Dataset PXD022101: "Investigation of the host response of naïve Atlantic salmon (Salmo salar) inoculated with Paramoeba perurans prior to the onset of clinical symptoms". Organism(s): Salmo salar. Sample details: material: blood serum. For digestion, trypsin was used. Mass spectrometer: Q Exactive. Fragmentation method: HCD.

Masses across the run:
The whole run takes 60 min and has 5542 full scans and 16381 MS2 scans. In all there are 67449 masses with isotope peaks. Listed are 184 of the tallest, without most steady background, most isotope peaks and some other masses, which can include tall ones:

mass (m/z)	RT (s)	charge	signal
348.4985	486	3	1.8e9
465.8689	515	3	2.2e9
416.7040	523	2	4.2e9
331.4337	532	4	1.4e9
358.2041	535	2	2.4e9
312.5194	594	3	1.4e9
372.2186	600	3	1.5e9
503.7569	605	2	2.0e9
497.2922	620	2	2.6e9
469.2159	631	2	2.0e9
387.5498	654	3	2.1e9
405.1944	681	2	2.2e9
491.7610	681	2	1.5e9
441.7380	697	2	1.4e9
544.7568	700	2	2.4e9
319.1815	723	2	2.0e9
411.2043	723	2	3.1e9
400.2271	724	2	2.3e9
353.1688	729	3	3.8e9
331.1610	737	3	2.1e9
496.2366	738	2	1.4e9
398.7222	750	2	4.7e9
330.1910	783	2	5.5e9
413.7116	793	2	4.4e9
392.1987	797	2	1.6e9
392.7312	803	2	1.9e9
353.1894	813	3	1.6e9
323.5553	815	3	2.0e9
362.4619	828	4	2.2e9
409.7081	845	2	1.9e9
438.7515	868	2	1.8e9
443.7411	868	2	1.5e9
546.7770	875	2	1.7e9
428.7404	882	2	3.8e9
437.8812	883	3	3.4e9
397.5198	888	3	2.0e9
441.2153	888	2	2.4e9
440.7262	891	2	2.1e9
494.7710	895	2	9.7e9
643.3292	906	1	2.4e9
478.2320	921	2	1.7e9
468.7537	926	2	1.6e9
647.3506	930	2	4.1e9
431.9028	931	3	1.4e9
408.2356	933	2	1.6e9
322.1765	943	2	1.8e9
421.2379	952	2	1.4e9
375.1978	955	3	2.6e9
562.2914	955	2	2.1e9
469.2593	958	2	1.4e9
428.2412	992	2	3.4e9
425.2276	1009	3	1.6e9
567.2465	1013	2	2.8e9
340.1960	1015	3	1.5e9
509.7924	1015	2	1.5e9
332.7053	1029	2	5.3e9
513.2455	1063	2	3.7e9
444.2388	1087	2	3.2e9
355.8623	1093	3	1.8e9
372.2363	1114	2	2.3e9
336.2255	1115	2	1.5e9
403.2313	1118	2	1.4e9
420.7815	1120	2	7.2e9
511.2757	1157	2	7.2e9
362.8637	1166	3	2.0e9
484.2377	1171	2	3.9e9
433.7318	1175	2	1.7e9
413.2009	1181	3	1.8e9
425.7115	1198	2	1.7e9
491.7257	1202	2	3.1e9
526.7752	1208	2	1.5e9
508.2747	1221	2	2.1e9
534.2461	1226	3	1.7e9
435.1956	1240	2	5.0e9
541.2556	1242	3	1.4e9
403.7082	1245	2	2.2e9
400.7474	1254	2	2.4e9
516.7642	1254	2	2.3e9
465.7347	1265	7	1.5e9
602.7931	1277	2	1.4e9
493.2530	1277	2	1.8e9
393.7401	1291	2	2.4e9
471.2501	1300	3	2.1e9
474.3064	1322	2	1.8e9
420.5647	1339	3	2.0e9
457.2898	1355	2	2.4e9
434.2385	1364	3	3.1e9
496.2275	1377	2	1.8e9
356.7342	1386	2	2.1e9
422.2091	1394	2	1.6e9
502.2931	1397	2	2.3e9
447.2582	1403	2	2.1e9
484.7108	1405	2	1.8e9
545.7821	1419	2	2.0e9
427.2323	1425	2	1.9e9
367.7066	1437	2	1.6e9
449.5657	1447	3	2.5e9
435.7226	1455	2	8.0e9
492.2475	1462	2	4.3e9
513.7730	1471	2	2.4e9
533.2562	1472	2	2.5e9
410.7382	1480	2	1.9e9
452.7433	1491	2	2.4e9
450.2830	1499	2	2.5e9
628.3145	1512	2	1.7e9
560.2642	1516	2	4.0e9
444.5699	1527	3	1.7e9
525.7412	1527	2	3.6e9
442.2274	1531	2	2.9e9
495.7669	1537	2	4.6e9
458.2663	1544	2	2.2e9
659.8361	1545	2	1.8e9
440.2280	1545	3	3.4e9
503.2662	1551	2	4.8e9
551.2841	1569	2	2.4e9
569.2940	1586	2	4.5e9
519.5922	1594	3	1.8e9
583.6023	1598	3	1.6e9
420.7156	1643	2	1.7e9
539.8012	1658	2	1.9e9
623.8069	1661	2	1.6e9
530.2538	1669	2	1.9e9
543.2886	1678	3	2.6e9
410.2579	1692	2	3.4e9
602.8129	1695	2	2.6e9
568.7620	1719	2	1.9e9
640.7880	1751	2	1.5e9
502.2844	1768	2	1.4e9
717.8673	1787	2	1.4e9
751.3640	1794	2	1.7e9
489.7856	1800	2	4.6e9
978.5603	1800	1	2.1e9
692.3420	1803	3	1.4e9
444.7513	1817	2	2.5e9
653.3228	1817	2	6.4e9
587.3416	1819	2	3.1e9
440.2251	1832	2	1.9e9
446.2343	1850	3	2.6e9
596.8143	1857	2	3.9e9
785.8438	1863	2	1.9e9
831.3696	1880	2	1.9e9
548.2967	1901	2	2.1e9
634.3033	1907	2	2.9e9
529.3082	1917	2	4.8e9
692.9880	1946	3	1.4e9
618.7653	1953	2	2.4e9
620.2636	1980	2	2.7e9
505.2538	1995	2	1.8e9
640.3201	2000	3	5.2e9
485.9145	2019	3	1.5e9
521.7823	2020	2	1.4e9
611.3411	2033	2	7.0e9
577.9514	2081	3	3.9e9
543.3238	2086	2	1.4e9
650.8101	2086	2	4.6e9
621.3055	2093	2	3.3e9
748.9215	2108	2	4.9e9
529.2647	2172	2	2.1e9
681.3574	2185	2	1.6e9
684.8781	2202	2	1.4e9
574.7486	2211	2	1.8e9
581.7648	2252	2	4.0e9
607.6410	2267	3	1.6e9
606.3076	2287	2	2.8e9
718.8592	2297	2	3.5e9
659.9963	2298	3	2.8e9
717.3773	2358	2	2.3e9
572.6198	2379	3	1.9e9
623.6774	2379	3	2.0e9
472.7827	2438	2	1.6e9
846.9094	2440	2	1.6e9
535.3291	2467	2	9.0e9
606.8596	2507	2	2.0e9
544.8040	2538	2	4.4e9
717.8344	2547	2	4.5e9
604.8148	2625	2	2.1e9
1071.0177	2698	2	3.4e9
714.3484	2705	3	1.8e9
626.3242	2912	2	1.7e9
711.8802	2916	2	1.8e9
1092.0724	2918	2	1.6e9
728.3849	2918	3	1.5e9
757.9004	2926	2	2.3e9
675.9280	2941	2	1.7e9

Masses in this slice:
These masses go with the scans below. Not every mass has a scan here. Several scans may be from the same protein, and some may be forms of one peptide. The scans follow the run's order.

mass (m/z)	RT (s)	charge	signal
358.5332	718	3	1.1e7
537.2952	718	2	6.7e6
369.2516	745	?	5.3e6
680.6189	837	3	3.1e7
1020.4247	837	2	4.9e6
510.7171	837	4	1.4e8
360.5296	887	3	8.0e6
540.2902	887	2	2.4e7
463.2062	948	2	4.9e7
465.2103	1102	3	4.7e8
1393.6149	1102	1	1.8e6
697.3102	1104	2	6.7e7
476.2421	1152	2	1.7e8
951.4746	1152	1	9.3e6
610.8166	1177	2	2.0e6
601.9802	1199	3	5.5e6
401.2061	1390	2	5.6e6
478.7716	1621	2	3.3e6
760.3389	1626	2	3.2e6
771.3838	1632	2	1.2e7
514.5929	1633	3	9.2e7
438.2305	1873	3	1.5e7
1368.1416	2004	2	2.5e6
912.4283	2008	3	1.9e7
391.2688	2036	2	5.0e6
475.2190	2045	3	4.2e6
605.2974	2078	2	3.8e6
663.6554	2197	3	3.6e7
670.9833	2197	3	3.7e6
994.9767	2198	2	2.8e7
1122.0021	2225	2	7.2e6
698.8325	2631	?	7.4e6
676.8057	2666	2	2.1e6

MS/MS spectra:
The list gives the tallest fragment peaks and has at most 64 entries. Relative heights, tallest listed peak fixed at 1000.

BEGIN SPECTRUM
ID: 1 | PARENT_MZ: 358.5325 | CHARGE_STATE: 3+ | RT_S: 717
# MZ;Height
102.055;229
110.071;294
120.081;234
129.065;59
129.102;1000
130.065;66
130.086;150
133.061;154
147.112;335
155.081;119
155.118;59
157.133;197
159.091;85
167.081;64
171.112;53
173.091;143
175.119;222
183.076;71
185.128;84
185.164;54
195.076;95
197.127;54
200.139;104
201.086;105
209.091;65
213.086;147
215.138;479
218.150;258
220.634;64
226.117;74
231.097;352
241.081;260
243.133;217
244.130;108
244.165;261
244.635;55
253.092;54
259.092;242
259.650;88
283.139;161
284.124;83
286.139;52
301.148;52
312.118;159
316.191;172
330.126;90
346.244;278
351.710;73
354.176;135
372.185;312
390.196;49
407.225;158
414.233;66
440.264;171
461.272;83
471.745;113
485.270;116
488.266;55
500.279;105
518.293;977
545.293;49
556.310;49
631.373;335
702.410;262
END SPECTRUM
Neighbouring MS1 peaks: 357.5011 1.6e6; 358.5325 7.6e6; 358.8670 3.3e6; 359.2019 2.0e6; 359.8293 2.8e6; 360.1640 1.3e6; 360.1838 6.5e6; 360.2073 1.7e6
Call: IEEALGDKAK (99%)
Protein: a variant or close relative of Beta-enolase (ENO3, B5DGQ7)
Annotated peaks: imm(E) = 102.055, y1-H2O = 129.102, y1-NH3 = 130.086, y1 = 147.112, y2-H2O = 200.139, a2 = 215.138, y2 = 218.150, b2 = 243.133, y5²⁺ = 259.650, internal LGD = 286.139, internal GDK = 301.148, internal EEA-H2O = 312.118, y6²⁺ = 316.191, internal EEA = 330.126, y3 = 346.244, y7²⁺ = 351.710, internal GDKA = 372.185, y8-H2O²⁺ = 407.225, internal LGDK = 414.233, y4 = 461.272, y9-H2O²⁺ = 471.745, y5-H2O = 500.279, y5 = 518.293, y6 = 631.373, y7 = 702.410

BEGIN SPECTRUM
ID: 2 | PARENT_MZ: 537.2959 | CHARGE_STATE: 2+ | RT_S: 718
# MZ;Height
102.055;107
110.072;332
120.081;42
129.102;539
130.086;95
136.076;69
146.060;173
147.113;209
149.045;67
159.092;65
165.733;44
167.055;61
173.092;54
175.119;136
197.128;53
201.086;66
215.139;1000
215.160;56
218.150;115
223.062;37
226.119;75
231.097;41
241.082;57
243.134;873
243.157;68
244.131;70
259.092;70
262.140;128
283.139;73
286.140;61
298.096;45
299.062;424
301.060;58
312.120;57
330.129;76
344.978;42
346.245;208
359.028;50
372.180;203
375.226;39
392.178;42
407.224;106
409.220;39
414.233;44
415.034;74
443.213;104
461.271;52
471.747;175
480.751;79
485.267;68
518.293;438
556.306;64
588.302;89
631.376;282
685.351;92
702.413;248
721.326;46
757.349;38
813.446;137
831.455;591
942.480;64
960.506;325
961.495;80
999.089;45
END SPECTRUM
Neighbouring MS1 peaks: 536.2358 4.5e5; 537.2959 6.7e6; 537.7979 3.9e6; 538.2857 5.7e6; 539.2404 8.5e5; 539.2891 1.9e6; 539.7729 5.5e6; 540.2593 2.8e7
Same neutral mass as scan 1, in a different charge state and at about the same time. Shared peaks include scan 1's b2, y1, y2, y3, y4, y5, y6 and y7.
Call: IEEALGDKAK (99%)
Protein: a variant or close relative of Beta-enolase (ENO3, B5DGQ7)
Annotated peaks: imm(E) = 102.055, y1-H2O = 129.102, y1-NH3 = 130.086, y1 = 147.113, internal EA-CO = 173.092, internal EA = 201.086, a2 = 215.139, y2 = 218.150, internal EE-CO = 231.097, internal EE-H2O = 241.082, b2 = 243.134, internal DK = 244.131, internal EE = 259.092, internal LGD = 286.140, internal EEA-H2O = 312.120, internal EEA = 330.129, y3 = 346.245, b3 = 372.180, y8-H2O²⁺ = 407.224, internal LGDK = 414.233, b4 = 443.213, y4 = 461.271, y9-H2O²⁺ = 471.747, y9²⁺ = 480.751, y5 = 518.293, y6 = 631.376, y7 = 702.413, y8-H2O = 813.446, y8 = 831.455, y9-H2O = 942.480, y9 = 960.506

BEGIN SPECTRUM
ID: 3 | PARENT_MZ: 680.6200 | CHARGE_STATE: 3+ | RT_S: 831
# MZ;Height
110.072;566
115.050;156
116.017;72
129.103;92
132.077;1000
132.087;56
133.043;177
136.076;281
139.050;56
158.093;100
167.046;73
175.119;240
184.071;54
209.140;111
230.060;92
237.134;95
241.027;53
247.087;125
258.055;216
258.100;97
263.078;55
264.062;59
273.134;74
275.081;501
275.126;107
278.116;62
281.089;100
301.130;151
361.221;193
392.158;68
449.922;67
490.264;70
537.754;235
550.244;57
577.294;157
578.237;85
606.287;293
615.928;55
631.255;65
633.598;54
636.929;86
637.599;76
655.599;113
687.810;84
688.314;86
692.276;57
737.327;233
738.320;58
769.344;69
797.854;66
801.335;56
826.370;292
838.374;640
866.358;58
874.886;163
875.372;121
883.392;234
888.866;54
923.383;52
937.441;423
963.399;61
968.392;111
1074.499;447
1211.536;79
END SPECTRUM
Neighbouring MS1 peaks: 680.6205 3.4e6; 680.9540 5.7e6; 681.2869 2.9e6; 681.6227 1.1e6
Call: NC[Carbamidomethyl]NGGYYHHVTC[Carbamidomethyl]SESVR (99%)
Protein: Scavenger receptor cysteine-rich type 1 protein M130 isoform X1 (LOC106570622, A0A1S3M5V7)
Annotated peaks: imm(H) = 110.072, internal GG = 115.050, imm(C(cam)) = 133.043, imm(Y) = 136.076, y1-NH3 = 158.093, y1 = 175.119, internal HV-CO = 209.140, internal HV = 237.134, a2 = 247.087, b2-NH3 = 258.055, internal YH-CO = 273.134, b2 = 275.081, internal HH = 275.126, internal GGY = 278.116, internal YH = 301.130, y3 = 361.221, internal NGGY = 392.158, y4 = 490.264, y9²⁺ = 537.754, y5 = 577.294, y10²⁺ = 606.287, y11²⁺ = 687.810, y11²⁺ isotope = 688.314, y6 = 737.327, y12²⁺ = 769.344, y13²⁺ = 797.854, y14²⁺ = 826.370, y7 = 838.374, y15-NH3²⁺ = 874.886, y15²⁺ = 883.392, y8 = 937.441, y16²⁺ = 963.399, y9 = 1074.499

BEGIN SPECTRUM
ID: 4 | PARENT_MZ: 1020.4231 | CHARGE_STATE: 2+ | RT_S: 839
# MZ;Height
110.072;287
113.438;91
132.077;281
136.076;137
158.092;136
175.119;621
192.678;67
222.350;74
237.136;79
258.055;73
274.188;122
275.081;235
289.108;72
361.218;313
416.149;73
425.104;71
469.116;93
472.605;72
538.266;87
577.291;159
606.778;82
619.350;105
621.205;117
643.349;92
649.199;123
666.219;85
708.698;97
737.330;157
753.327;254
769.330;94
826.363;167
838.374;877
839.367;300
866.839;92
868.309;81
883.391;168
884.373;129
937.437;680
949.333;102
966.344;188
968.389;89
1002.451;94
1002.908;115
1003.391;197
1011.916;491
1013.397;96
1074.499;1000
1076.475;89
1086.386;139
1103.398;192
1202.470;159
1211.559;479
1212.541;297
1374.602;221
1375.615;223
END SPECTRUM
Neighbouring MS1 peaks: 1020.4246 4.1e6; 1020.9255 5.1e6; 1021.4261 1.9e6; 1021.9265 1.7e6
The same neutral mass as scan 3, in a different charge state and at about the same time. Shared peaks include scan 3's y3, y5, y6, y7, y8, y9, y14²⁺ and y15²⁺.
Call: NC[Carbamidomethyl]NGGYYHHVTC[Carbamidomethyl]SESVR (99%)
Protein: Scavenger receptor cysteine-rich type 1 protein M130 isoform X1 (LOC106570622, A0A1S3M5V7)
Annotated peaks: imm(H) = 110.072, imm(Y) = 136.076, y1-NH3 = 158.092, y1 = 175.119, internal HV = 237.136, b2-NH3 = 258.055, y2 = 274.188, b2 = 275.081, y3 = 361.218, y5 = 577.291, b6-NH3 = 649.199, b6 = 666.219, y6 = 737.330, y14²⁺ = 826.363, y7 = 838.374, y15²⁺ = 883.391, y8 = 937.437, b8-NH3 = 949.333, b8 = 966.344, precursor-NH3²⁺ = 1011.916, y9 = 1074.499, b9-NH3 = 1086.386, b9 = 1103.398, b10 = 1202.470, y10 = 1211.559, y11 = 1374.602, y11 isotope = 1375.615

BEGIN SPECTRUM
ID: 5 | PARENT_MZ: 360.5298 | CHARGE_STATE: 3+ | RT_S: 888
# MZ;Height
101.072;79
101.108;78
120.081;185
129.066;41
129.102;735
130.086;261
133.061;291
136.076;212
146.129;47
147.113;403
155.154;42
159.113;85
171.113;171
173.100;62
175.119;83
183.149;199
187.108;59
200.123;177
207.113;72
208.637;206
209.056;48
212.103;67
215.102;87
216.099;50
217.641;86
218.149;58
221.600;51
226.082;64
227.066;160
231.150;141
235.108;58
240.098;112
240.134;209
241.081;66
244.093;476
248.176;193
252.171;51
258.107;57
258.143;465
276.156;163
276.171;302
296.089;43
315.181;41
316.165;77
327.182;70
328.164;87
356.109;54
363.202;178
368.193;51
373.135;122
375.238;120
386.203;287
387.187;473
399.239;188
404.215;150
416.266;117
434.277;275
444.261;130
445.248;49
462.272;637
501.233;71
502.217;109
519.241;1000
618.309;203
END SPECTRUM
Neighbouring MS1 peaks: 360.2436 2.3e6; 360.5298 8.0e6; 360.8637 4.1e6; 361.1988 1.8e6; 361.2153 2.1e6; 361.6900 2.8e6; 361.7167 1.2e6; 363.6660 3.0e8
Call: KFSVVDQEK (99%)
Protein: Beta-enolase (ENO3, B5DGQ7)
Annotated peaks: imm(Q) = 101.072, a1 = 101.108, imm(F) = 120.081, y1-H2O = 129.102, y1-NH3 = 130.086, y1 = 147.113, internal SV-CO = 159.113, b3-H2O²⁺ = 173.100, internal SV = 187.108, internal FS-CO = 207.113, internal VD = 215.102, internal DQ-CO = 216.099, internal FS = 235.108, internal QE-H2O = 240.098, internal DQ = 244.093, a2 = 248.176, internal QE = 258.107, y2-H2O = 258.143, y2 = 276.156, b2 = 276.171, b3 = 363.202, internal DQE = 373.135, y3-H2O = 386.203, y3-NH3 = 387.187, y3 = 404.215, a4 = 434.277, b4-H2O = 444.261, b4-NH3 = 445.248, b4 = 462.272, y4-H2O = 501.233, y4-NH3 = 502.217, y4 = 519.241, y5 = 618.309

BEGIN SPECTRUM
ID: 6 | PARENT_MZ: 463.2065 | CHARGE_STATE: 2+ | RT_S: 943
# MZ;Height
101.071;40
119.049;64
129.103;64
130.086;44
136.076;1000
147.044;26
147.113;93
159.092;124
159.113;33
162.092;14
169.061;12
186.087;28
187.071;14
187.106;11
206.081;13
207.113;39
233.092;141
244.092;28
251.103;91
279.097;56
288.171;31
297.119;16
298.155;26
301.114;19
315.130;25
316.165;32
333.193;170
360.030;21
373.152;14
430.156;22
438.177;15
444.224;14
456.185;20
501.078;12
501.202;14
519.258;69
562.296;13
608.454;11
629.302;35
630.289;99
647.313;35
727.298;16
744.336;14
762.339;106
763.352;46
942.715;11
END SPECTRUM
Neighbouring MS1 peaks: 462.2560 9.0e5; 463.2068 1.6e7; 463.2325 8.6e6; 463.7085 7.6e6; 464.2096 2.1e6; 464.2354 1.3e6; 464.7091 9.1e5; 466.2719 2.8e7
Call: YDQGEWK (99%)
Protein: Scavenger receptor cysteine-rich type 1 protein M130 isoform X1 (LOC106570622, A0A1S3M5V7)
Annotated peaks: imm(Q) = 101.071, y1-H2O = 129.103, y1-NH3 = 130.086, imm(Y) = 136.076, y1 = 147.113, imm(W) = 159.092, internal GE-H2O = 169.061, internal QG = 186.087, internal GE = 187.071, internal DQ = 244.092, a2 = 251.103, b2 = 279.097, internal QGE-H2O = 297.119, internal DQG = 301.114, internal QGE = 315.130, y2-NH3 = 316.165, y2 = 333.193, internal GEW = 373.152, internal DQGE = 430.156, y3-H2O = 444.224, y4 = 519.258, y5-H2O = 629.302, y5-NH3 = 630.289, y5 = 647.313, y6-H2O = 744.336, y6 = 762.339

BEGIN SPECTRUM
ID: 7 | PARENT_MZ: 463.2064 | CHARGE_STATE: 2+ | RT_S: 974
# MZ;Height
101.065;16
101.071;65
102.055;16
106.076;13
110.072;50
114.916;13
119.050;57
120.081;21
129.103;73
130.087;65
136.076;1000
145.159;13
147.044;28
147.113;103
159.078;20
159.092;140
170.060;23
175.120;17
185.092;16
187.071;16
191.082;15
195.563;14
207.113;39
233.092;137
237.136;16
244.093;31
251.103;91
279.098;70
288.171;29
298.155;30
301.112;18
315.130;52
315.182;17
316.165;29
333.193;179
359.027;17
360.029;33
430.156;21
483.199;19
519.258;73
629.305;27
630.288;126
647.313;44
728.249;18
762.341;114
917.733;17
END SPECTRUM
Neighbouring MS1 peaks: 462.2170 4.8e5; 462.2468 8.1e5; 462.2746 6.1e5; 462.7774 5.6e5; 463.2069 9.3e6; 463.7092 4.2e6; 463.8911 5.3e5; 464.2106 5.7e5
Same precursor as scan 6. Recurring here: scan 6's b2, y1, y2, y4, y5 and y6.
Call: YDQGEWK (99%)
Protein: Scavenger receptor cysteine-rich type 1 protein M130 isoform X1 (LOC106570622, A0A1S3M5V7)
Annotated peaks: imm(Q) = 101.071, imm(E) = 102.055, y1-H2O = 129.103, y1-NH3 = 130.087, imm(Y) = 136.076, y1 = 147.113, internal GE-CO = 159.078, imm(W) = 159.092, internal GE = 187.071, internal DQ = 244.093, a2 = 251.103, b2 = 279.098, internal DQG = 301.112, internal QGE = 315.130, y2-H2O = 315.182, y2-NH3 = 316.165, y2 = 333.193, internal DQGE = 430.156, y4 = 519.258, y5-H2O = 629.305, y5-NH3 = 630.288, y5 = 647.313, y6 = 762.341

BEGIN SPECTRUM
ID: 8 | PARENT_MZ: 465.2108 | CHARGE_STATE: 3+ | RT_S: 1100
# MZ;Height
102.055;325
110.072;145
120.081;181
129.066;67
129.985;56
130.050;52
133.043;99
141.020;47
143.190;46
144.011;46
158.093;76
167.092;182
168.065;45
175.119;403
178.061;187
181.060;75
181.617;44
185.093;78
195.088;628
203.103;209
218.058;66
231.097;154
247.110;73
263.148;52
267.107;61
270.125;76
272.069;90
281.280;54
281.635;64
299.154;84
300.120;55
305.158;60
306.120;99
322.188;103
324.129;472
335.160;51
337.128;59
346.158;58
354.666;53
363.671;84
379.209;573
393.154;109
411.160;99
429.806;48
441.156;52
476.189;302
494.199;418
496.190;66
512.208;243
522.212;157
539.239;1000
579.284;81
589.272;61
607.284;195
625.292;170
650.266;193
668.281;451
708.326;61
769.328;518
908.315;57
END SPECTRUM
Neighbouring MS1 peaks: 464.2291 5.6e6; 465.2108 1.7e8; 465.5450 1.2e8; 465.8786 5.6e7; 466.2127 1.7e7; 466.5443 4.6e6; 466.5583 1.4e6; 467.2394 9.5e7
Call: GHESTITEC[Carbamidomethyl]GFR (99%)
Protein: Scavenger receptor cysteine-rich type 1 protein M130 isoform X1 (LOC106570622, A0A1S3M5V7)
Annotated peaks: imm(E) = 102.055, imm(H) = 110.072, imm(F) = 120.081, imm(C(cam)) = 133.043, y1-NH3 = 158.093, a2 = 167.092, y1 = 175.119, b2 = 195.088, internal TE-CO = 203.103, internal C[Carbamidomethyl]G = 218.058, internal TE = 231.097, internal HE = 267.107, y4²⁺ = 270.125, y2-NH3 = 305.158, b3-H2O = 306.120, y2 = 322.188, b3 = 324.129, b7-H2O²⁺ = 354.666, b7²⁺ = 363.671, y3 = 379.209, b4-H2O = 393.154, b4 = 411.160, b5-H2O = 494.199, b5 = 512.208, y4-NH3 = 522.212, y4 = 539.239, b6-H2O = 607.284, b6 = 625.292, y5-H2O = 650.266, y5 = 668.281, b7-H2O = 708.326, y6 = 769.328

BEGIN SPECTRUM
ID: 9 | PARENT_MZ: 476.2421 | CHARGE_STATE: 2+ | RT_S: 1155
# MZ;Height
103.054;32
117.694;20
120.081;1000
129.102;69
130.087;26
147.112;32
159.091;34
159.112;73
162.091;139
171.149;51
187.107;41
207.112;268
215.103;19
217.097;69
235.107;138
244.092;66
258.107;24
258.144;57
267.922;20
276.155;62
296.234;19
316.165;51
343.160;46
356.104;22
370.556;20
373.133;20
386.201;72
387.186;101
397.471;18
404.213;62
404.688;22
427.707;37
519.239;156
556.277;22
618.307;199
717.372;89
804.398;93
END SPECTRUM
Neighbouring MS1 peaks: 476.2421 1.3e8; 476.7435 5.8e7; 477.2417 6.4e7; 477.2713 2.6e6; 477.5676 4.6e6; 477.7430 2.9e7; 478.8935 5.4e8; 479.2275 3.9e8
Against scan 5, this peptide measures about 128.10 Da lighter. Recurring here: that scan's y1, y2, y3, y4 and y5. Moved by the same mass: scan 5's b3 to 235.107 (b2 here).
Call: FSVVDQEK (99%)
Protein: Beta-enolase (ENO3, B5DGQ7)
Annotated peaks: imm(F) = 120.081, y1-H2O = 129.102, y1-NH3 = 130.087, y1 = 147.112, internal SV-CO = 159.112, internal SV = 187.107, a2 = 207.112, internal VD = 215.103, b2-H2O = 217.097, b2 = 235.107, internal DQ = 244.092, internal QE = 258.107, y2-H2O = 258.144, y2 = 276.155, b3-H2O = 316.165, internal VDQ = 343.160, internal DQE = 373.133, y3-H2O = 386.201, y3-NH3 = 387.186, y3 = 404.213, y4 = 519.239, y5 = 618.307, y6 = 717.372

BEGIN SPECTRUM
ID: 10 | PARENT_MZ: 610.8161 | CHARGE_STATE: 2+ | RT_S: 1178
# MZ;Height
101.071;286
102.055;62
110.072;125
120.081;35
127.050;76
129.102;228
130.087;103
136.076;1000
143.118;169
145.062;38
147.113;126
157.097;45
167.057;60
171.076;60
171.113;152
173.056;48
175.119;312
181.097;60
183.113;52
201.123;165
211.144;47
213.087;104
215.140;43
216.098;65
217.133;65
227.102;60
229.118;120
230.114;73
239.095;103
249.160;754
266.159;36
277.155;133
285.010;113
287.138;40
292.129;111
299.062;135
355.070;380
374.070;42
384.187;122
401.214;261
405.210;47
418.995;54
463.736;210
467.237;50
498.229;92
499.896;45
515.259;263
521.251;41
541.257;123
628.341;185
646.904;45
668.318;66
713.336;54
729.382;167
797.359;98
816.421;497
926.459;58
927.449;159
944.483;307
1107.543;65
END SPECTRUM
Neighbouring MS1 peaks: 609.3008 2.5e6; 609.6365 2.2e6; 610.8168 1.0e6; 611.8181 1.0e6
Call: LYQSTINPER (99%)
Protein: Coagulation factor VIII (LOC106604360, A0ABM3ES80)
Annotated peaks: imm(Q) = 101.071, imm(E) = 102.055, imm(Y) = 136.076, y1 = 175.119, internal TI = 215.140, internal QS = 216.098, internal PE = 227.102, a2 = 249.160, b2 = 277.155, y2-NH3 = 287.138, internal YQ = 292.129, y3-NH3 = 384.187, y3 = 401.214, b3 = 405.210, y8-H2O²⁺ = 463.736, y4-NH3 = 498.229, y4 = 515.259, y5 = 628.341, y6 = 729.382, y7 = 816.421, y8-NH3 = 927.449, y8 = 944.483, y9 = 1107.543

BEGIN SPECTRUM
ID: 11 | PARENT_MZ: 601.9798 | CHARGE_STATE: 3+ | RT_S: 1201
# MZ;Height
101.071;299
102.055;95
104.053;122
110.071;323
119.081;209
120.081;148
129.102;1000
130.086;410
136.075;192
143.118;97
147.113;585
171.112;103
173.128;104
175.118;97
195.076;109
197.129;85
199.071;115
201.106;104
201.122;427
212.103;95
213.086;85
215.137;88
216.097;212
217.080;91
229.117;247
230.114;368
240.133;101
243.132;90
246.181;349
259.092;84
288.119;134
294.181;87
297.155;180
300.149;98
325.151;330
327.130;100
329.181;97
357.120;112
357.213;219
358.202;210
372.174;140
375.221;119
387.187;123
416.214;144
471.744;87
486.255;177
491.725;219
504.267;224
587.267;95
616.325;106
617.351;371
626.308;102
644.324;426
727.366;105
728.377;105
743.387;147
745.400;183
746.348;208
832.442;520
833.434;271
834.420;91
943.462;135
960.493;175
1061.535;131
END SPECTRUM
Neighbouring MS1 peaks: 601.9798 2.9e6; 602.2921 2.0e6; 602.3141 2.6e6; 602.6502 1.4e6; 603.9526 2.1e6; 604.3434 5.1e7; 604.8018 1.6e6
Call: VEKSEAVTQSQLEEVK (99%)
Protein: Scavenger receptor cysteine-rich type 1 protein M130 isoform X1 (LOC106570622, A0A1S3M5V7)
Annotated peaks: imm(Q) = 101.071, imm(E) = 102.055, y1-H2O = 129.102, y1-NH3 = 130.086, internal AV-CO = 143.118, y1 = 147.113, internal AV = 171.112, internal SE-H2O = 199.071, a2 = 201.122, internal TQ-H2O = 212.103, internal LE-CO = 215.137, internal QS = 216.097, internal SE = 217.080, b2 = 229.117, internal TQ = 230.114, internal LE = 243.132, y2 = 246.181, internal EE = 259.092, internal SEA = 288.119, internal VTQ = 329.181, b3 = 357.213, y3-NH3 = 358.202, internal LEE = 372.174, y3 = 375.221, internal SEAV = 387.187, internal KSEA = 416.214, y8-H2O²⁺ = 471.744, y4-H2O = 486.255, y4 = 504.267, y11²⁺ = 616.325, y5 = 617.351, b6-H2O = 626.308, b6 = 644.324, y6-NH3 = 728.377, b7 = 743.387, y6 = 745.400, y7 = 832.442, y8-NH3 = 943.462, y8 = 960.493, y9 = 1061.535

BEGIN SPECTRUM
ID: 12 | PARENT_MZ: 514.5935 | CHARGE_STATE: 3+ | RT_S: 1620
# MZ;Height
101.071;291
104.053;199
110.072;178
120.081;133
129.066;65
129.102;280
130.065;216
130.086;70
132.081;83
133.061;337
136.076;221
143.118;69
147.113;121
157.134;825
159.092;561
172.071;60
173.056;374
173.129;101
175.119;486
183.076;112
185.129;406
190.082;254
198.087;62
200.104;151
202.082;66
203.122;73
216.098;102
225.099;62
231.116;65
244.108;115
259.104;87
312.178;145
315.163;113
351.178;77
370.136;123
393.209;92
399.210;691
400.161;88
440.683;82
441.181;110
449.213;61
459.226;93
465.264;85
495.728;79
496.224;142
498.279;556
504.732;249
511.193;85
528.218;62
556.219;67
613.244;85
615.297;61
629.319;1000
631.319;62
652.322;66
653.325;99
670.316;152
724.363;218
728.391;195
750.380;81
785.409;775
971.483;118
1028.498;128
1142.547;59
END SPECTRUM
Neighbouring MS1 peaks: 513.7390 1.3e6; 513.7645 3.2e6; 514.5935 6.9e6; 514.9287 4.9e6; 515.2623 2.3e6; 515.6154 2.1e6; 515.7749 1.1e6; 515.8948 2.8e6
Call: LAQSNGWGVMVSHR (99%)
Protein: Beta-enolase (ENO3, B5DGQ7)
Annotated peaks: imm(Q) = 101.071, imm(M) = 104.053, imm(H) = 110.072, a2 = 157.134, imm(W) = 159.092, internal NG = 172.071, y1 = 175.119, b2 = 185.129, internal QS-H2O = 198.087, internal AQ = 200.104, internal SN = 202.082, internal VM-CO = 203.122, internal QS = 216.098, internal SH = 225.099, internal VM = 231.116, internal GW = 244.108, internal SNG = 259.104, y2 = 312.178, y5²⁺ = 315.163, y7²⁺ = 393.209, y3 = 399.210, y4 = 498.279, y11²⁺ = 615.297, y5 = 629.319, y12-H2O²⁺ = 670.316, y6 = 728.391, y7 = 785.409, y8 = 971.483, y10 = 1142.547

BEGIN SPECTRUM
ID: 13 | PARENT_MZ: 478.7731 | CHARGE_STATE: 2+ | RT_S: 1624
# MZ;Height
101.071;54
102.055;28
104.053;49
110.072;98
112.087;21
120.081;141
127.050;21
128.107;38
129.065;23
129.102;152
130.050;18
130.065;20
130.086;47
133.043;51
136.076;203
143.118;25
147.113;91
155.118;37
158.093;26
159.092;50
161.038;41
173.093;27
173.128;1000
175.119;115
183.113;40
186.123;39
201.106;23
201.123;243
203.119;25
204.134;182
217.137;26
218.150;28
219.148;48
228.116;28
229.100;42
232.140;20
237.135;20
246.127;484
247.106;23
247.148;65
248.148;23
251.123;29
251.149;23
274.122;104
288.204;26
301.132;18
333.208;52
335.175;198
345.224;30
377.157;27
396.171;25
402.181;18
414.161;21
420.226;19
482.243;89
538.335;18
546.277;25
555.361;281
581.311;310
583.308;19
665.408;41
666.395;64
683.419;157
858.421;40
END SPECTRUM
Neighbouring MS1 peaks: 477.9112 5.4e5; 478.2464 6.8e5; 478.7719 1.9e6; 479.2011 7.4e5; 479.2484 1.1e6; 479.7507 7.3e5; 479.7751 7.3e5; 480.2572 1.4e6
Call: C[Carbamidomethyl]IQPLGLR (99%)
Protein: Coagulation factor VIII (LOC106604360, A0ABM3ES80)
Annotated peaks: imm(Q) = 101.071, imm(R-NH3) = 112.087, a1 = 133.043, y1-NH3 = 158.093, y1 = 175.119, a2 = 246.127, b2 = 274.122, y2 = 288.204, y3 = 345.224, b3 = 402.181, y5-NH3 = 538.335, y5 = 555.361, y6-NH3 = 666.395, y6 = 683.419

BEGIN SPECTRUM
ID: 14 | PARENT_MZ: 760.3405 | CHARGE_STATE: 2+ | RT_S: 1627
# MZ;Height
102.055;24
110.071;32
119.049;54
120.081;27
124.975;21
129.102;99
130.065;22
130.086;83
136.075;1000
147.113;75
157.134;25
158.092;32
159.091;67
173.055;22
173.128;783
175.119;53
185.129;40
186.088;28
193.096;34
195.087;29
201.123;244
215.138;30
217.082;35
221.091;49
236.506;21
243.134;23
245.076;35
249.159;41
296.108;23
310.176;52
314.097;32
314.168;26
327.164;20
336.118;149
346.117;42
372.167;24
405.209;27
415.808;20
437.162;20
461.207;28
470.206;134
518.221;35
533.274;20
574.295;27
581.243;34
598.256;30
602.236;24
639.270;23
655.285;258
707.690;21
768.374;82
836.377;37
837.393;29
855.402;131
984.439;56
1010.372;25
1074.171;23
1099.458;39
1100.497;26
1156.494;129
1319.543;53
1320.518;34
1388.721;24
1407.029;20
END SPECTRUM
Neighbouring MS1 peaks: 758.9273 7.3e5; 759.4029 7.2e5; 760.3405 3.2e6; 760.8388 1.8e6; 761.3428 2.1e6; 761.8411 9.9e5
Call: SLYGDESIGQC[Carbamidomethyl]YK (99%)
Protein: Scavenger receptor cysteine-rich type 1 protein M130 isoform X1 (LOC106570622, A0A1S3M5V7)
Annotated peaks: imm(E) = 102.055, y1-H2O = 129.102, y1-NH3 = 130.086, imm(Y) = 136.075, y1 = 147.113, internal GQ-CO = 158.092, internal GD = 173.055, a2 = 173.128, internal GQ = 186.088, internal YG-CO = 193.096, b2 = 201.123, internal ES = 217.082, internal YG = 221.091, internal DE = 245.076, y2 = 310.176, internal YGD = 336.118, internal GQC[Carbamidomethyl] = 346.117, y3 = 470.206, b5-H2O = 518.221, y4-NH3 = 581.243, y4 = 598.256, y5 = 655.285, y6 = 768.374, y7-H2O = 837.393, y7 = 855.402, y8 = 984.439, y9 = 1099.458, y10 = 1156.494, y11 = 1319.543

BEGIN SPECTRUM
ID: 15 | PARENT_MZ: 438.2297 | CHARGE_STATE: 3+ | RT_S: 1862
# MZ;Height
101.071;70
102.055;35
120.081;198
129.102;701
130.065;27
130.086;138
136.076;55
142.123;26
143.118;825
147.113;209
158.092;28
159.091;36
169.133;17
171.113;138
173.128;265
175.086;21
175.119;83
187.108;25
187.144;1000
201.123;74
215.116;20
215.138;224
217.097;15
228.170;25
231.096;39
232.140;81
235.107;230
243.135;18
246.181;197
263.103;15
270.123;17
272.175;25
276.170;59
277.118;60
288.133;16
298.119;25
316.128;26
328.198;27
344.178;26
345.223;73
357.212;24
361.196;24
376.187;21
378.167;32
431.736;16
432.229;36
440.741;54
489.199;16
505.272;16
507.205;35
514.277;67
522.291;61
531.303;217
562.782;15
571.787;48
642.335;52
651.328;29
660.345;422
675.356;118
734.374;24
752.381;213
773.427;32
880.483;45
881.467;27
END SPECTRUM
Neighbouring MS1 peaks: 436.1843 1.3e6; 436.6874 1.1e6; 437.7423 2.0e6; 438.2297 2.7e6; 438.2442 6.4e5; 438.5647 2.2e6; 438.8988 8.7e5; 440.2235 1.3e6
Call: AVDFKTEFEVK (99%)
Protein: Scavenger receptor cysteine-rich type 1 protein M130 isoform X1 (LOC106570622, A0A1S3M5V7)
Annotated peaks: imm(E) = 102.055, imm(F) = 120.081, y1-H2O = 129.102, y1-NH3 = 130.086, a2 = 143.118, y1 = 147.113, b2 = 171.113, y2-H2O = 228.170, y2 = 246.181, y3-H2O = 357.212, internal FEV = 376.187, internal TEF = 378.167, y7-H2O²⁺ = 431.736, precursor-H2O³⁺ = 432.229, y7²⁺ = 440.741, internal TEFE = 507.205, y8²⁺ = 514.277, y4 = 522.291, y9-H2O²⁺ = 562.782, y9²⁺ = 571.787, y5 = 651.328, y6-H2O = 734.374, y6 = 752.381, y7 = 880.483

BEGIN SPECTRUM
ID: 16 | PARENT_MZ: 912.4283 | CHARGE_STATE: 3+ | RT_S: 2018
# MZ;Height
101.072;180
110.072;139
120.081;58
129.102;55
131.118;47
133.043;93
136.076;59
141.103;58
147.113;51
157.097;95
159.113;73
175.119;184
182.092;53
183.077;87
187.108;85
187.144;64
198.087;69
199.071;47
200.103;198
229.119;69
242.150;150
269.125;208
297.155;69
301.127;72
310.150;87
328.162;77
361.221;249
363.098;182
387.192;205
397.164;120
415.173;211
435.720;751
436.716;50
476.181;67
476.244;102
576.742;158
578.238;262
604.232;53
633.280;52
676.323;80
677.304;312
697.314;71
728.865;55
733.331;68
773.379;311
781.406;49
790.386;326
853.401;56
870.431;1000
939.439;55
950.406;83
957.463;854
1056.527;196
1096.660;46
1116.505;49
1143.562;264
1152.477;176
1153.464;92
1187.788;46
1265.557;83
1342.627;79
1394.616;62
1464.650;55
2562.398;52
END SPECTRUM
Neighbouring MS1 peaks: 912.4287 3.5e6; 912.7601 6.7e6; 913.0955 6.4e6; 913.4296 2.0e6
Call: NYHYVIC[Carbamidomethyl]SDLQAQSVSPPAEDSVR (99%)
Protein: Scavenger receptor cysteine-rich type 1 protein M130 isoform X1 (LOC106570622, A0A1S3M5V7)
Annotated peaks: imm(Q) = 101.072, imm(H) = 110.072, imm(C(cam)) = 133.043, imm(Y) = 136.076, internal SV-CO = 159.113, y1 = 175.119, internal SV = 187.108, internal QA = 200.103, internal DL = 229.119, internal LQ = 242.150, internal YH = 301.127, internal QAQ = 328.162, y3 = 361.221, internal C[Carbamidomethyl]SD = 363.098, y7²⁺ = 387.192, b3-H2O = 397.164, b3 = 415.173, y8²⁺ = 435.720, internal IC[Carbamidomethyl]SD = 476.181, y4 = 476.244, b9²⁺ = 576.742, b4 = 578.238, b10²⁺ = 633.280, y6 = 676.323, b5 = 677.304, b11²⁺ = 697.314, y7 = 773.379, b6 = 790.386, y8-NH3 = 853.401, y8 = 870.431, y9-H2O = 939.439, b7 = 950.406, y9 = 957.463, y10 = 1056.527, y11 = 1143.562, b9 = 1152.477, b10 = 1265.557, b12 = 1464.650

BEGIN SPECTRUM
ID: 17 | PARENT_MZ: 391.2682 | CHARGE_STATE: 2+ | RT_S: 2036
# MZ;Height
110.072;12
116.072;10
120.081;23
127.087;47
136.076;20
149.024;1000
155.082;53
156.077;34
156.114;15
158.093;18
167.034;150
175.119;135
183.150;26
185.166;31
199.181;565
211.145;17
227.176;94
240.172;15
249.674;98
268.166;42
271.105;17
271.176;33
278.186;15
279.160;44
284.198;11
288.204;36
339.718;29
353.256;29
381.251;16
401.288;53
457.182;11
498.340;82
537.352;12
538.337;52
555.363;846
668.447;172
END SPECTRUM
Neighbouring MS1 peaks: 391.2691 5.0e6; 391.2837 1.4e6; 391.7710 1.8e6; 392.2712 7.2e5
Call: LLGPLLR (98%)
Protein: Coagulation factor VIII (LOC106604360, A0ABM3ES80)
Annotated peaks: internal GP-CO = 127.087, internal GP = 155.082, y1-NH3 = 158.093, y1 = 175.119, internal PL-CO = 183.150, a2 = 199.181, internal PL = 211.145, b2 = 227.176, y4²⁺ = 249.674, internal LGP = 268.166, y2-NH3 = 271.176, y5²⁺ = 278.186, b3 = 284.198, y2 = 288.204, a4 = 353.256, b4 = 381.251, y3 = 401.288, y4 = 498.340, y5-NH3 = 538.337, y5 = 555.363, y6 = 668.447

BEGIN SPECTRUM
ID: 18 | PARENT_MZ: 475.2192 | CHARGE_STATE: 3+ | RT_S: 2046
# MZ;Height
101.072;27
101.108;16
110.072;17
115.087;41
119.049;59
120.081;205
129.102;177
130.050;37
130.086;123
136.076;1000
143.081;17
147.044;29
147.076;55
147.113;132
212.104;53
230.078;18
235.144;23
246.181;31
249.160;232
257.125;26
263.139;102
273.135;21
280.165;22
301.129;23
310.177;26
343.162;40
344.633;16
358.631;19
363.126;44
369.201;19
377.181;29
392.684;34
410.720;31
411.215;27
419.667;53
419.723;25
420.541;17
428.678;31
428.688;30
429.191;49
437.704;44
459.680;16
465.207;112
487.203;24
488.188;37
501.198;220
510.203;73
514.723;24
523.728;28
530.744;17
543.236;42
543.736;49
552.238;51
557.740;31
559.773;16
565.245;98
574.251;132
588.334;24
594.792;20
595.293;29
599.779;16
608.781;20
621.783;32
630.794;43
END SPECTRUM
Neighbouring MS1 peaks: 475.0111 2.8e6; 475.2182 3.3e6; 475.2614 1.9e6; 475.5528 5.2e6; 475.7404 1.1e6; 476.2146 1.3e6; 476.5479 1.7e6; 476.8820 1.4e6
Call: YITGDQLGDLYK and a calcium ion in place of two protons (+37.947 Da), position not fixed by the fragments (40%)
Protein: Beta-enolase (ENO3, B5DGQ7), if the peptide is right
Annotated peaks: imm(Q) = 101.072, imm(K) = 101.108, y1-H2O = 129.102, y1-NH3 = 130.086, imm(Y) = 136.076, y2-NH3²⁺ = 147.076, y1 = 147.113, a2 = 249.160, y2 = 310.177, y9-H2O²⁺ = 514.723, y9²⁺ = 523.728, y10-H2O²⁺ = 565.245, y10²⁺ = 574.251, y11-H2O²⁺ = 621.783, y11²⁺ = 630.794

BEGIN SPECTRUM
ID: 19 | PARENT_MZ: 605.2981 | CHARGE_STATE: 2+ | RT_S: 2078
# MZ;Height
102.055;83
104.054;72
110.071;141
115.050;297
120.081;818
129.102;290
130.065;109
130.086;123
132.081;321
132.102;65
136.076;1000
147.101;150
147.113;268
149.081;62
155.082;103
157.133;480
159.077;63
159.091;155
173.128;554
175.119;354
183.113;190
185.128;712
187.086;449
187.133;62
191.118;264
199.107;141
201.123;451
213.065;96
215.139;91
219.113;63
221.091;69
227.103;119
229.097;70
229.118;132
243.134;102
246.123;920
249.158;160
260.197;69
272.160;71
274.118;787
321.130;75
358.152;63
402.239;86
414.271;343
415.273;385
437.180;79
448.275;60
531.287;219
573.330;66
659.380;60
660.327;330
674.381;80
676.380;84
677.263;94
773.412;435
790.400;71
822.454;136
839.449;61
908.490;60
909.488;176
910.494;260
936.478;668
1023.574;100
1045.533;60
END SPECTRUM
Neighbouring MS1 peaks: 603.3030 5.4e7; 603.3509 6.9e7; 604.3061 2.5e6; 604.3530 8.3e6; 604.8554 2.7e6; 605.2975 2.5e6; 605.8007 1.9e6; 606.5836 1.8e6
Call: SWYLEENIR (99%)
Protein: Coagulation factor VIII (LOC106604360, A0ABM3ES80)
Annotated peaks: imm(E) = 102.055, imm(Y) = 136.076, imm(W) = 159.091, y1 = 175.119, a2 = 246.123, b2 = 274.118, b3 = 437.180, y4 = 531.287, y5 = 660.327, y6 = 773.412, y7 = 936.478

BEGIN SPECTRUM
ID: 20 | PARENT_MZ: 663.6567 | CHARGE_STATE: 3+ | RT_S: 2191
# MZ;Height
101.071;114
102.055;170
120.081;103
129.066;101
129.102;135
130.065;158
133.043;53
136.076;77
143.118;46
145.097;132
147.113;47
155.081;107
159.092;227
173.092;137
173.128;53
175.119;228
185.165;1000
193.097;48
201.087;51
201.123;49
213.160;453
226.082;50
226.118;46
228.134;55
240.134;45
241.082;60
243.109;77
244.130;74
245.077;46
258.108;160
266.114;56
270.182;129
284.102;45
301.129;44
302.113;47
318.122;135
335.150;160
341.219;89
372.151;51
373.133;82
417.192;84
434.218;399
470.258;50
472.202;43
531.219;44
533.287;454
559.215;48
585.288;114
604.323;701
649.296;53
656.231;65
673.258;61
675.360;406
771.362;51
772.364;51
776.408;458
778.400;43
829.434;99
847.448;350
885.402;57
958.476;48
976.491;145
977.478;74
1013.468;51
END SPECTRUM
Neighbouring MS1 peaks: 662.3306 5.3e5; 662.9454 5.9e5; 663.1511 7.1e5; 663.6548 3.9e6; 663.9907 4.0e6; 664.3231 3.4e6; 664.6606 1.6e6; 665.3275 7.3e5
Call: IVGAEDWNQEATAAVVC[Carbamidomethyl]R (99%)
Protein: Scavenger receptor cysteine-rich type 1 protein M130 isoform X1 (LOC106570622, A0A1S3M5V7)
Annotated peaks: imm(Q) = 101.071, imm(E) = 102.055, internal GA = 129.066, imm(C(cam)) = 133.043, internal AT-CO = 145.097, internal AT-H2O = 155.081, imm(W) = 159.092, internal AT = 173.092, y1 = 175.119, a2 = 185.165, internal AE = 201.087, b2 = 213.160, internal ATA-H2O = 226.118, internal VGA = 228.134, internal NQ = 243.109, internal ATA = 244.130, internal ED = 245.077, internal QE = 258.108, b3 = 270.182, internal WN = 301.129, internal DW = 302.113, y2-NH3 = 318.122, y2 = 335.150, b4 = 341.219, internal NQE = 372.151, internal GAED = 373.133, y3-NH3 = 417.192, y3 = 434.218, b5 = 470.258, y4 = 533.287, b6 = 585.288, y5 = 604.323, y6 = 675.360, b7 = 771.362, b7 isotope = 772.364, y7 = 776.408, y8-H2O = 829.434, y8 = 847.448, y9-H2O = 958.476, y9 = 976.491, b9 = 1013.468

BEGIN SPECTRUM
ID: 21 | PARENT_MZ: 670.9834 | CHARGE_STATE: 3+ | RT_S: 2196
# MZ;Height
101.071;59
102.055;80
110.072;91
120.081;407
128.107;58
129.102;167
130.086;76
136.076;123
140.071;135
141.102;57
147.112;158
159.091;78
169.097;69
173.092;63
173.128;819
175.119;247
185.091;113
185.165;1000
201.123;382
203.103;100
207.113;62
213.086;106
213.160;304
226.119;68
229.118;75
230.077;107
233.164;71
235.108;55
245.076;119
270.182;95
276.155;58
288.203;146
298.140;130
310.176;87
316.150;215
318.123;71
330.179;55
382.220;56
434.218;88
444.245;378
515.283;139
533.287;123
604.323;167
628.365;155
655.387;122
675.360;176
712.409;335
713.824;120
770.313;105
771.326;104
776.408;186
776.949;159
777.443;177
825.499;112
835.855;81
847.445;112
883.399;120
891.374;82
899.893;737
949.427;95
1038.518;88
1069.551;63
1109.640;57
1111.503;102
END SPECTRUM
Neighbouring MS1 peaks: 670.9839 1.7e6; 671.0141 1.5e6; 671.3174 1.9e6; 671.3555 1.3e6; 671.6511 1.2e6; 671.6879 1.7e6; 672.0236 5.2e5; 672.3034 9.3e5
Relative to scan 20, the neutral mass is about 21.98 Da heavier. The peaks in common include scan 20's b3, y1, y3, y4, y5, y6, y7 and y8.
Call: IVGAEDWNQEATAAVVC[Carbamidomethyl]R and a sodium ion in place of a proton (+21.982 Da), position not fixed by the fragments (90%)
Protein: Scavenger receptor cysteine-rich type 1 protein M130 isoform X1 (LOC106570622, A0A1S3M5V7)
Annotated peaks: imm(Q) = 101.071, imm(E) = 102.055, imm(W) = 159.091, y1 = 175.119, a2 = 185.165, b2 = 213.160, b3 = 270.182, y2-NH3 = 318.123, y3 = 434.218, y4 = 533.287, y5 = 604.323, y6 = 675.360, y7 = 776.408, y8 = 847.445, y16-NH3²⁺ = 891.374, y16²⁺ = 899.893, y17²⁺ = 949.427

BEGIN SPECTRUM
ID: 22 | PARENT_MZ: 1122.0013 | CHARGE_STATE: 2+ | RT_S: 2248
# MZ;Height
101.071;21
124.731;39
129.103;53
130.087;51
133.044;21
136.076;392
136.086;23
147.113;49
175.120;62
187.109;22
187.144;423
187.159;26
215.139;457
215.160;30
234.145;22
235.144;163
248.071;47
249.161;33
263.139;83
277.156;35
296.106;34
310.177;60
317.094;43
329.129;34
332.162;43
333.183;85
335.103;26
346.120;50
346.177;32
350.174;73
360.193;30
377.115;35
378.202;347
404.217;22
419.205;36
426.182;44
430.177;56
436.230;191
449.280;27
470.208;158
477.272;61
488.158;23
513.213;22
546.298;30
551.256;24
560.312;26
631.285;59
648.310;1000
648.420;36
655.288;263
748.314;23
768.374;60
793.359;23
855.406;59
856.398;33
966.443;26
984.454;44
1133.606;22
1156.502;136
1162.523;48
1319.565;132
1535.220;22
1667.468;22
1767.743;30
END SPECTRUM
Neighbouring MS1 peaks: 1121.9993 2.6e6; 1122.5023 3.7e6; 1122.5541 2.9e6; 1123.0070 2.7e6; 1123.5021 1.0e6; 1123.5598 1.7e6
Compared with scan 14, this peptide measures about 723.32 Da heavier. The peaks in common include that scan's y2, y3, y5, y6, y7, y8, y10 and y11.
Call: TIYVSC[Carbamidomethyl]SLYGDESIGQC[Carbamidomethyl]YK (99%)
Protein: Scavenger receptor cysteine-rich type 1 protein M130 isoform X1 (LOC106570622, A0A1S3M5V7)
Annotated peaks: imm(Q) = 101.071, y1-H2O = 129.103, y1-NH3 = 130.087, imm(C(cam)) = 133.044, imm(Y) = 136.076, y1 = 147.113, internal VS = 187.109, a2 = 187.144, b2 = 215.139, internal YV-CO = 235.144, internal SC[Carbamidomethyl] = 248.071, internal IY-CO = 249.161, internal YV = 263.139, internal IY = 277.156, y2 = 310.177, internal SC[Carbamidomethyl]S-H2O = 317.094, internal YVS-H2O = 332.162, internal SC[Carbamidomethyl]S = 335.103, internal GQC[Carbamidomethyl] = 346.120, internal YVS = 350.174, b3-H2O = 360.193, b3 = 378.202, a4 = 449.280, y3 = 470.208, b4 = 477.272, b5-H2O = 546.298, y5 = 655.288, y6 = 768.374, b7-H2O = 793.359, y7 = 855.406, y8-H2O = 966.443, y8 = 984.454, y10 = 1156.502, y11 = 1319.565

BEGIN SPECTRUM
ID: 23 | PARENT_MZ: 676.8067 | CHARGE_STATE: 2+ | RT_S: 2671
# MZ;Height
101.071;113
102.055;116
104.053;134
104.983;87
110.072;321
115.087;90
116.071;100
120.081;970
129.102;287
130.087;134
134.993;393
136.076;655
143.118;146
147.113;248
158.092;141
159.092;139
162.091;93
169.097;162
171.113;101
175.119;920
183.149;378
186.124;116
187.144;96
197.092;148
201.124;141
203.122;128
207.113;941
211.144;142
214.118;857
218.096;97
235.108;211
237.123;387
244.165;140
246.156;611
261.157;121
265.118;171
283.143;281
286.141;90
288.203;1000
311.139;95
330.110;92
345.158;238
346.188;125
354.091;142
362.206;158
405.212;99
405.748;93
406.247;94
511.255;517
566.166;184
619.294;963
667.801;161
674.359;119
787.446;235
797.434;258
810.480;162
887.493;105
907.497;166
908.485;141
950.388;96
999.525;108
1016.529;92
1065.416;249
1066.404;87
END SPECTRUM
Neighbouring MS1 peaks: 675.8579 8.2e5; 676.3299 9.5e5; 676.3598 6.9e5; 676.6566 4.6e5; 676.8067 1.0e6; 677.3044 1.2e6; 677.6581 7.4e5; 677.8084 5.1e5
Call: DSEPDLWAELR, carrying a sodium ion in place of a proton (+21.982 Da) at an undetermined site (90%)
Protein: Scavenger receptor cysteine-rich type 1 protein M130 isoform X1 (LOC106570622, A0A1S3M5V7)
Annotated peaks: imm(E) = 102.055, y1-NH3 = 158.092, imm(W) = 159.092, y1 = 175.119, y2 = 288.203, b3 = 354.091, b5 = 566.166, precursor-H2O²⁺ = 667.801, y5 = 674.359, y6 = 787.446, y8 = 999.525, b9 = 1065.416

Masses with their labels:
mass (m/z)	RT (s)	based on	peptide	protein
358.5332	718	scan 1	IEEALGDKAK	a variant or close relative of ENO3
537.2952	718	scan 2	IEEALGDKAK	a variant or close relative of ENO3
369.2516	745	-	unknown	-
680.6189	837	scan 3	NC[Carbamidomethyl]NGGYYHHVTC[Carbamidomethyl]SESVR	Scavenger receptor cysteine-rich type 1 protein M130 isoform X1 (A0A1S3M5V7)
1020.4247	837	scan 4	NC[Carbamidomethyl]NGGYYHHVTC[Carbamidomethyl]SESVR	Scavenger receptor cysteine-rich type 1 protein M130 isoform X1 (A0A1S3M5V7)
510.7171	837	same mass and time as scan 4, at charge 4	NC[Carbamidomethyl]NGGYYHHVTC[Carbamidomethyl]SESVR	Scavenger receptor cysteine-rich type 1 protein M130 isoform X1 (A0A1S3M5V7)
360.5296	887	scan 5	KFSVVDQEK	ENO3
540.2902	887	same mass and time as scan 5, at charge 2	KFSVVDQEK	ENO3
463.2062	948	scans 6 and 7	YDQGEWK	Scavenger receptor cysteine-rich type 1 protein M130 isoform X1 (A0A1S3M5V7)
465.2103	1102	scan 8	GHESTITEC[Carbamidomethyl]GFR	Scavenger receptor cysteine-rich type 1 protein M130 isoform X1 (A0A1S3M5V7)
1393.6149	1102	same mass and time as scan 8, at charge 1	GHESTITEC[Carbamidomethyl]GFR	Scavenger receptor cysteine-rich type 1 protein M130 isoform X1 (A0A1S3M5V7)
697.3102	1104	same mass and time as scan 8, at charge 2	GHESTITEC[Carbamidomethyl]GFR	Scavenger receptor cysteine-rich type 1 protein M130 isoform X1 (A0A1S3M5V7)
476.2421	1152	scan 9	FSVVDQEK	ENO3
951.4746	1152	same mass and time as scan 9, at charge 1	FSVVDQEK	ENO3
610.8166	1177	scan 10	LYQSTINPER	Coagulation factor VIII (A0ABM3ES80)
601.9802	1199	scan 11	VEKSEAVTQSQLEEVK	Scavenger receptor cysteine-rich type 1 protein M130 isoform X1 (A0A1S3M5V7)
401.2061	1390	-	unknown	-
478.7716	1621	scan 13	C[Carbamidomethyl]IQPLGLR	Coagulation factor VIII (A0ABM3ES80)
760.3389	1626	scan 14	SLYGDESIGQC[Carbamidomethyl]YK	Scavenger receptor cysteine-rich type 1 protein M130 isoform X1 (A0A1S3M5V7)
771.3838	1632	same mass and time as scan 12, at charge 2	LAQSNGWGVMVSHR	ENO3
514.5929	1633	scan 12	LAQSNGWGVMVSHR	ENO3
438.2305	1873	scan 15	AVDFKTEFEVK	Scavenger receptor cysteine-rich type 1 protein M130 isoform X1 (A0A1S3M5V7)
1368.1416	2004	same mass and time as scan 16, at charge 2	NYHYVIC[Carbamidomethyl]SDLQAQSVSPPAEDSVR	Scavenger receptor cysteine-rich type 1 protein M130 isoform X1 (A0A1S3M5V7)
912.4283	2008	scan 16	NYHYVIC[Carbamidomethyl]SDLQAQSVSPPAEDSVR	Scavenger receptor cysteine-rich type 1 protein M130 isoform X1 (A0A1S3M5V7)
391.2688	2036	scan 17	LLGPLLR	Coagulation factor VIII (A0ABM3ES80)
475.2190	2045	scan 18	YITGDQLGDLYK, carrying a calcium ion in place of two protons (+37.947 Da) at an undetermined site (only a guess)	ENO3, if the peptide is right
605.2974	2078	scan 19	SWYLEENIR	Coagulation factor VIII (A0ABM3ES80)
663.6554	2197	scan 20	IVGAEDWNQEATAAVVC[Carbamidomethyl]R	Scavenger receptor cysteine-rich type 1 protein M130 isoform X1 (A0A1S3M5V7)
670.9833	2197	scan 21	IVGAEDWNQEATAAVVC[Carbamidomethyl]R, carrying a sodium ion in place of a proton (+21.982 Da) at an undetermined site	Scavenger receptor cysteine-rich type 1 protein M130 isoform X1 (A0A1S3M5V7)
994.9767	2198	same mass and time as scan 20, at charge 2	IVGAEDWNQEATAAVVC[Carbamidomethyl]R	Scavenger receptor cysteine-rich type 1 protein M130 isoform X1 (A0A1S3M5V7)
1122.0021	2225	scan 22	TIYVSC[Carbamidomethyl]SLYGDESIGQC[Carbamidomethyl]YK	Scavenger receptor cysteine-rich type 1 protein M130 isoform X1 (A0A1S3M5V7)
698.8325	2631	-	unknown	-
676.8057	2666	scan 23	DSEPDLWAELR with a sodium ion in place of a proton (+21.982 Da) (unlocalised)	Scavenger receptor cysteine-rich type 1 protein M130 isoform X1 (A0A1S3M5V7)

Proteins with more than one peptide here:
- Scans 1, 2, 5, 9 and 12: 4 peptides of Beta-enolase (ENO3, B5DGQ7) or of its close relatives. Scan 18 may belong here too.
- Scans 3, 4, 6, 7, 8, 11, 14, 15, 16, 20, 21, 22 and 23: 10 peptides of Scavenger receptor cysteine-rich type 1 protein M130 isoform X1 (LOC106570622, A0A1S3M5V7). These scans cover residues 36-46, 58-68, 83-98, 186-197, 208-231, 290-308, 314-330 and 449-473 of its 527 residues.
- Scans 10, 13, 17 and 19: 4 peptides of Coagulation factor VIII (LOC106604360, A0ABM3ES80). These scans cover residues 459-465, 542-551, 1293-1301 and 1426-1433 of its 1741 residues.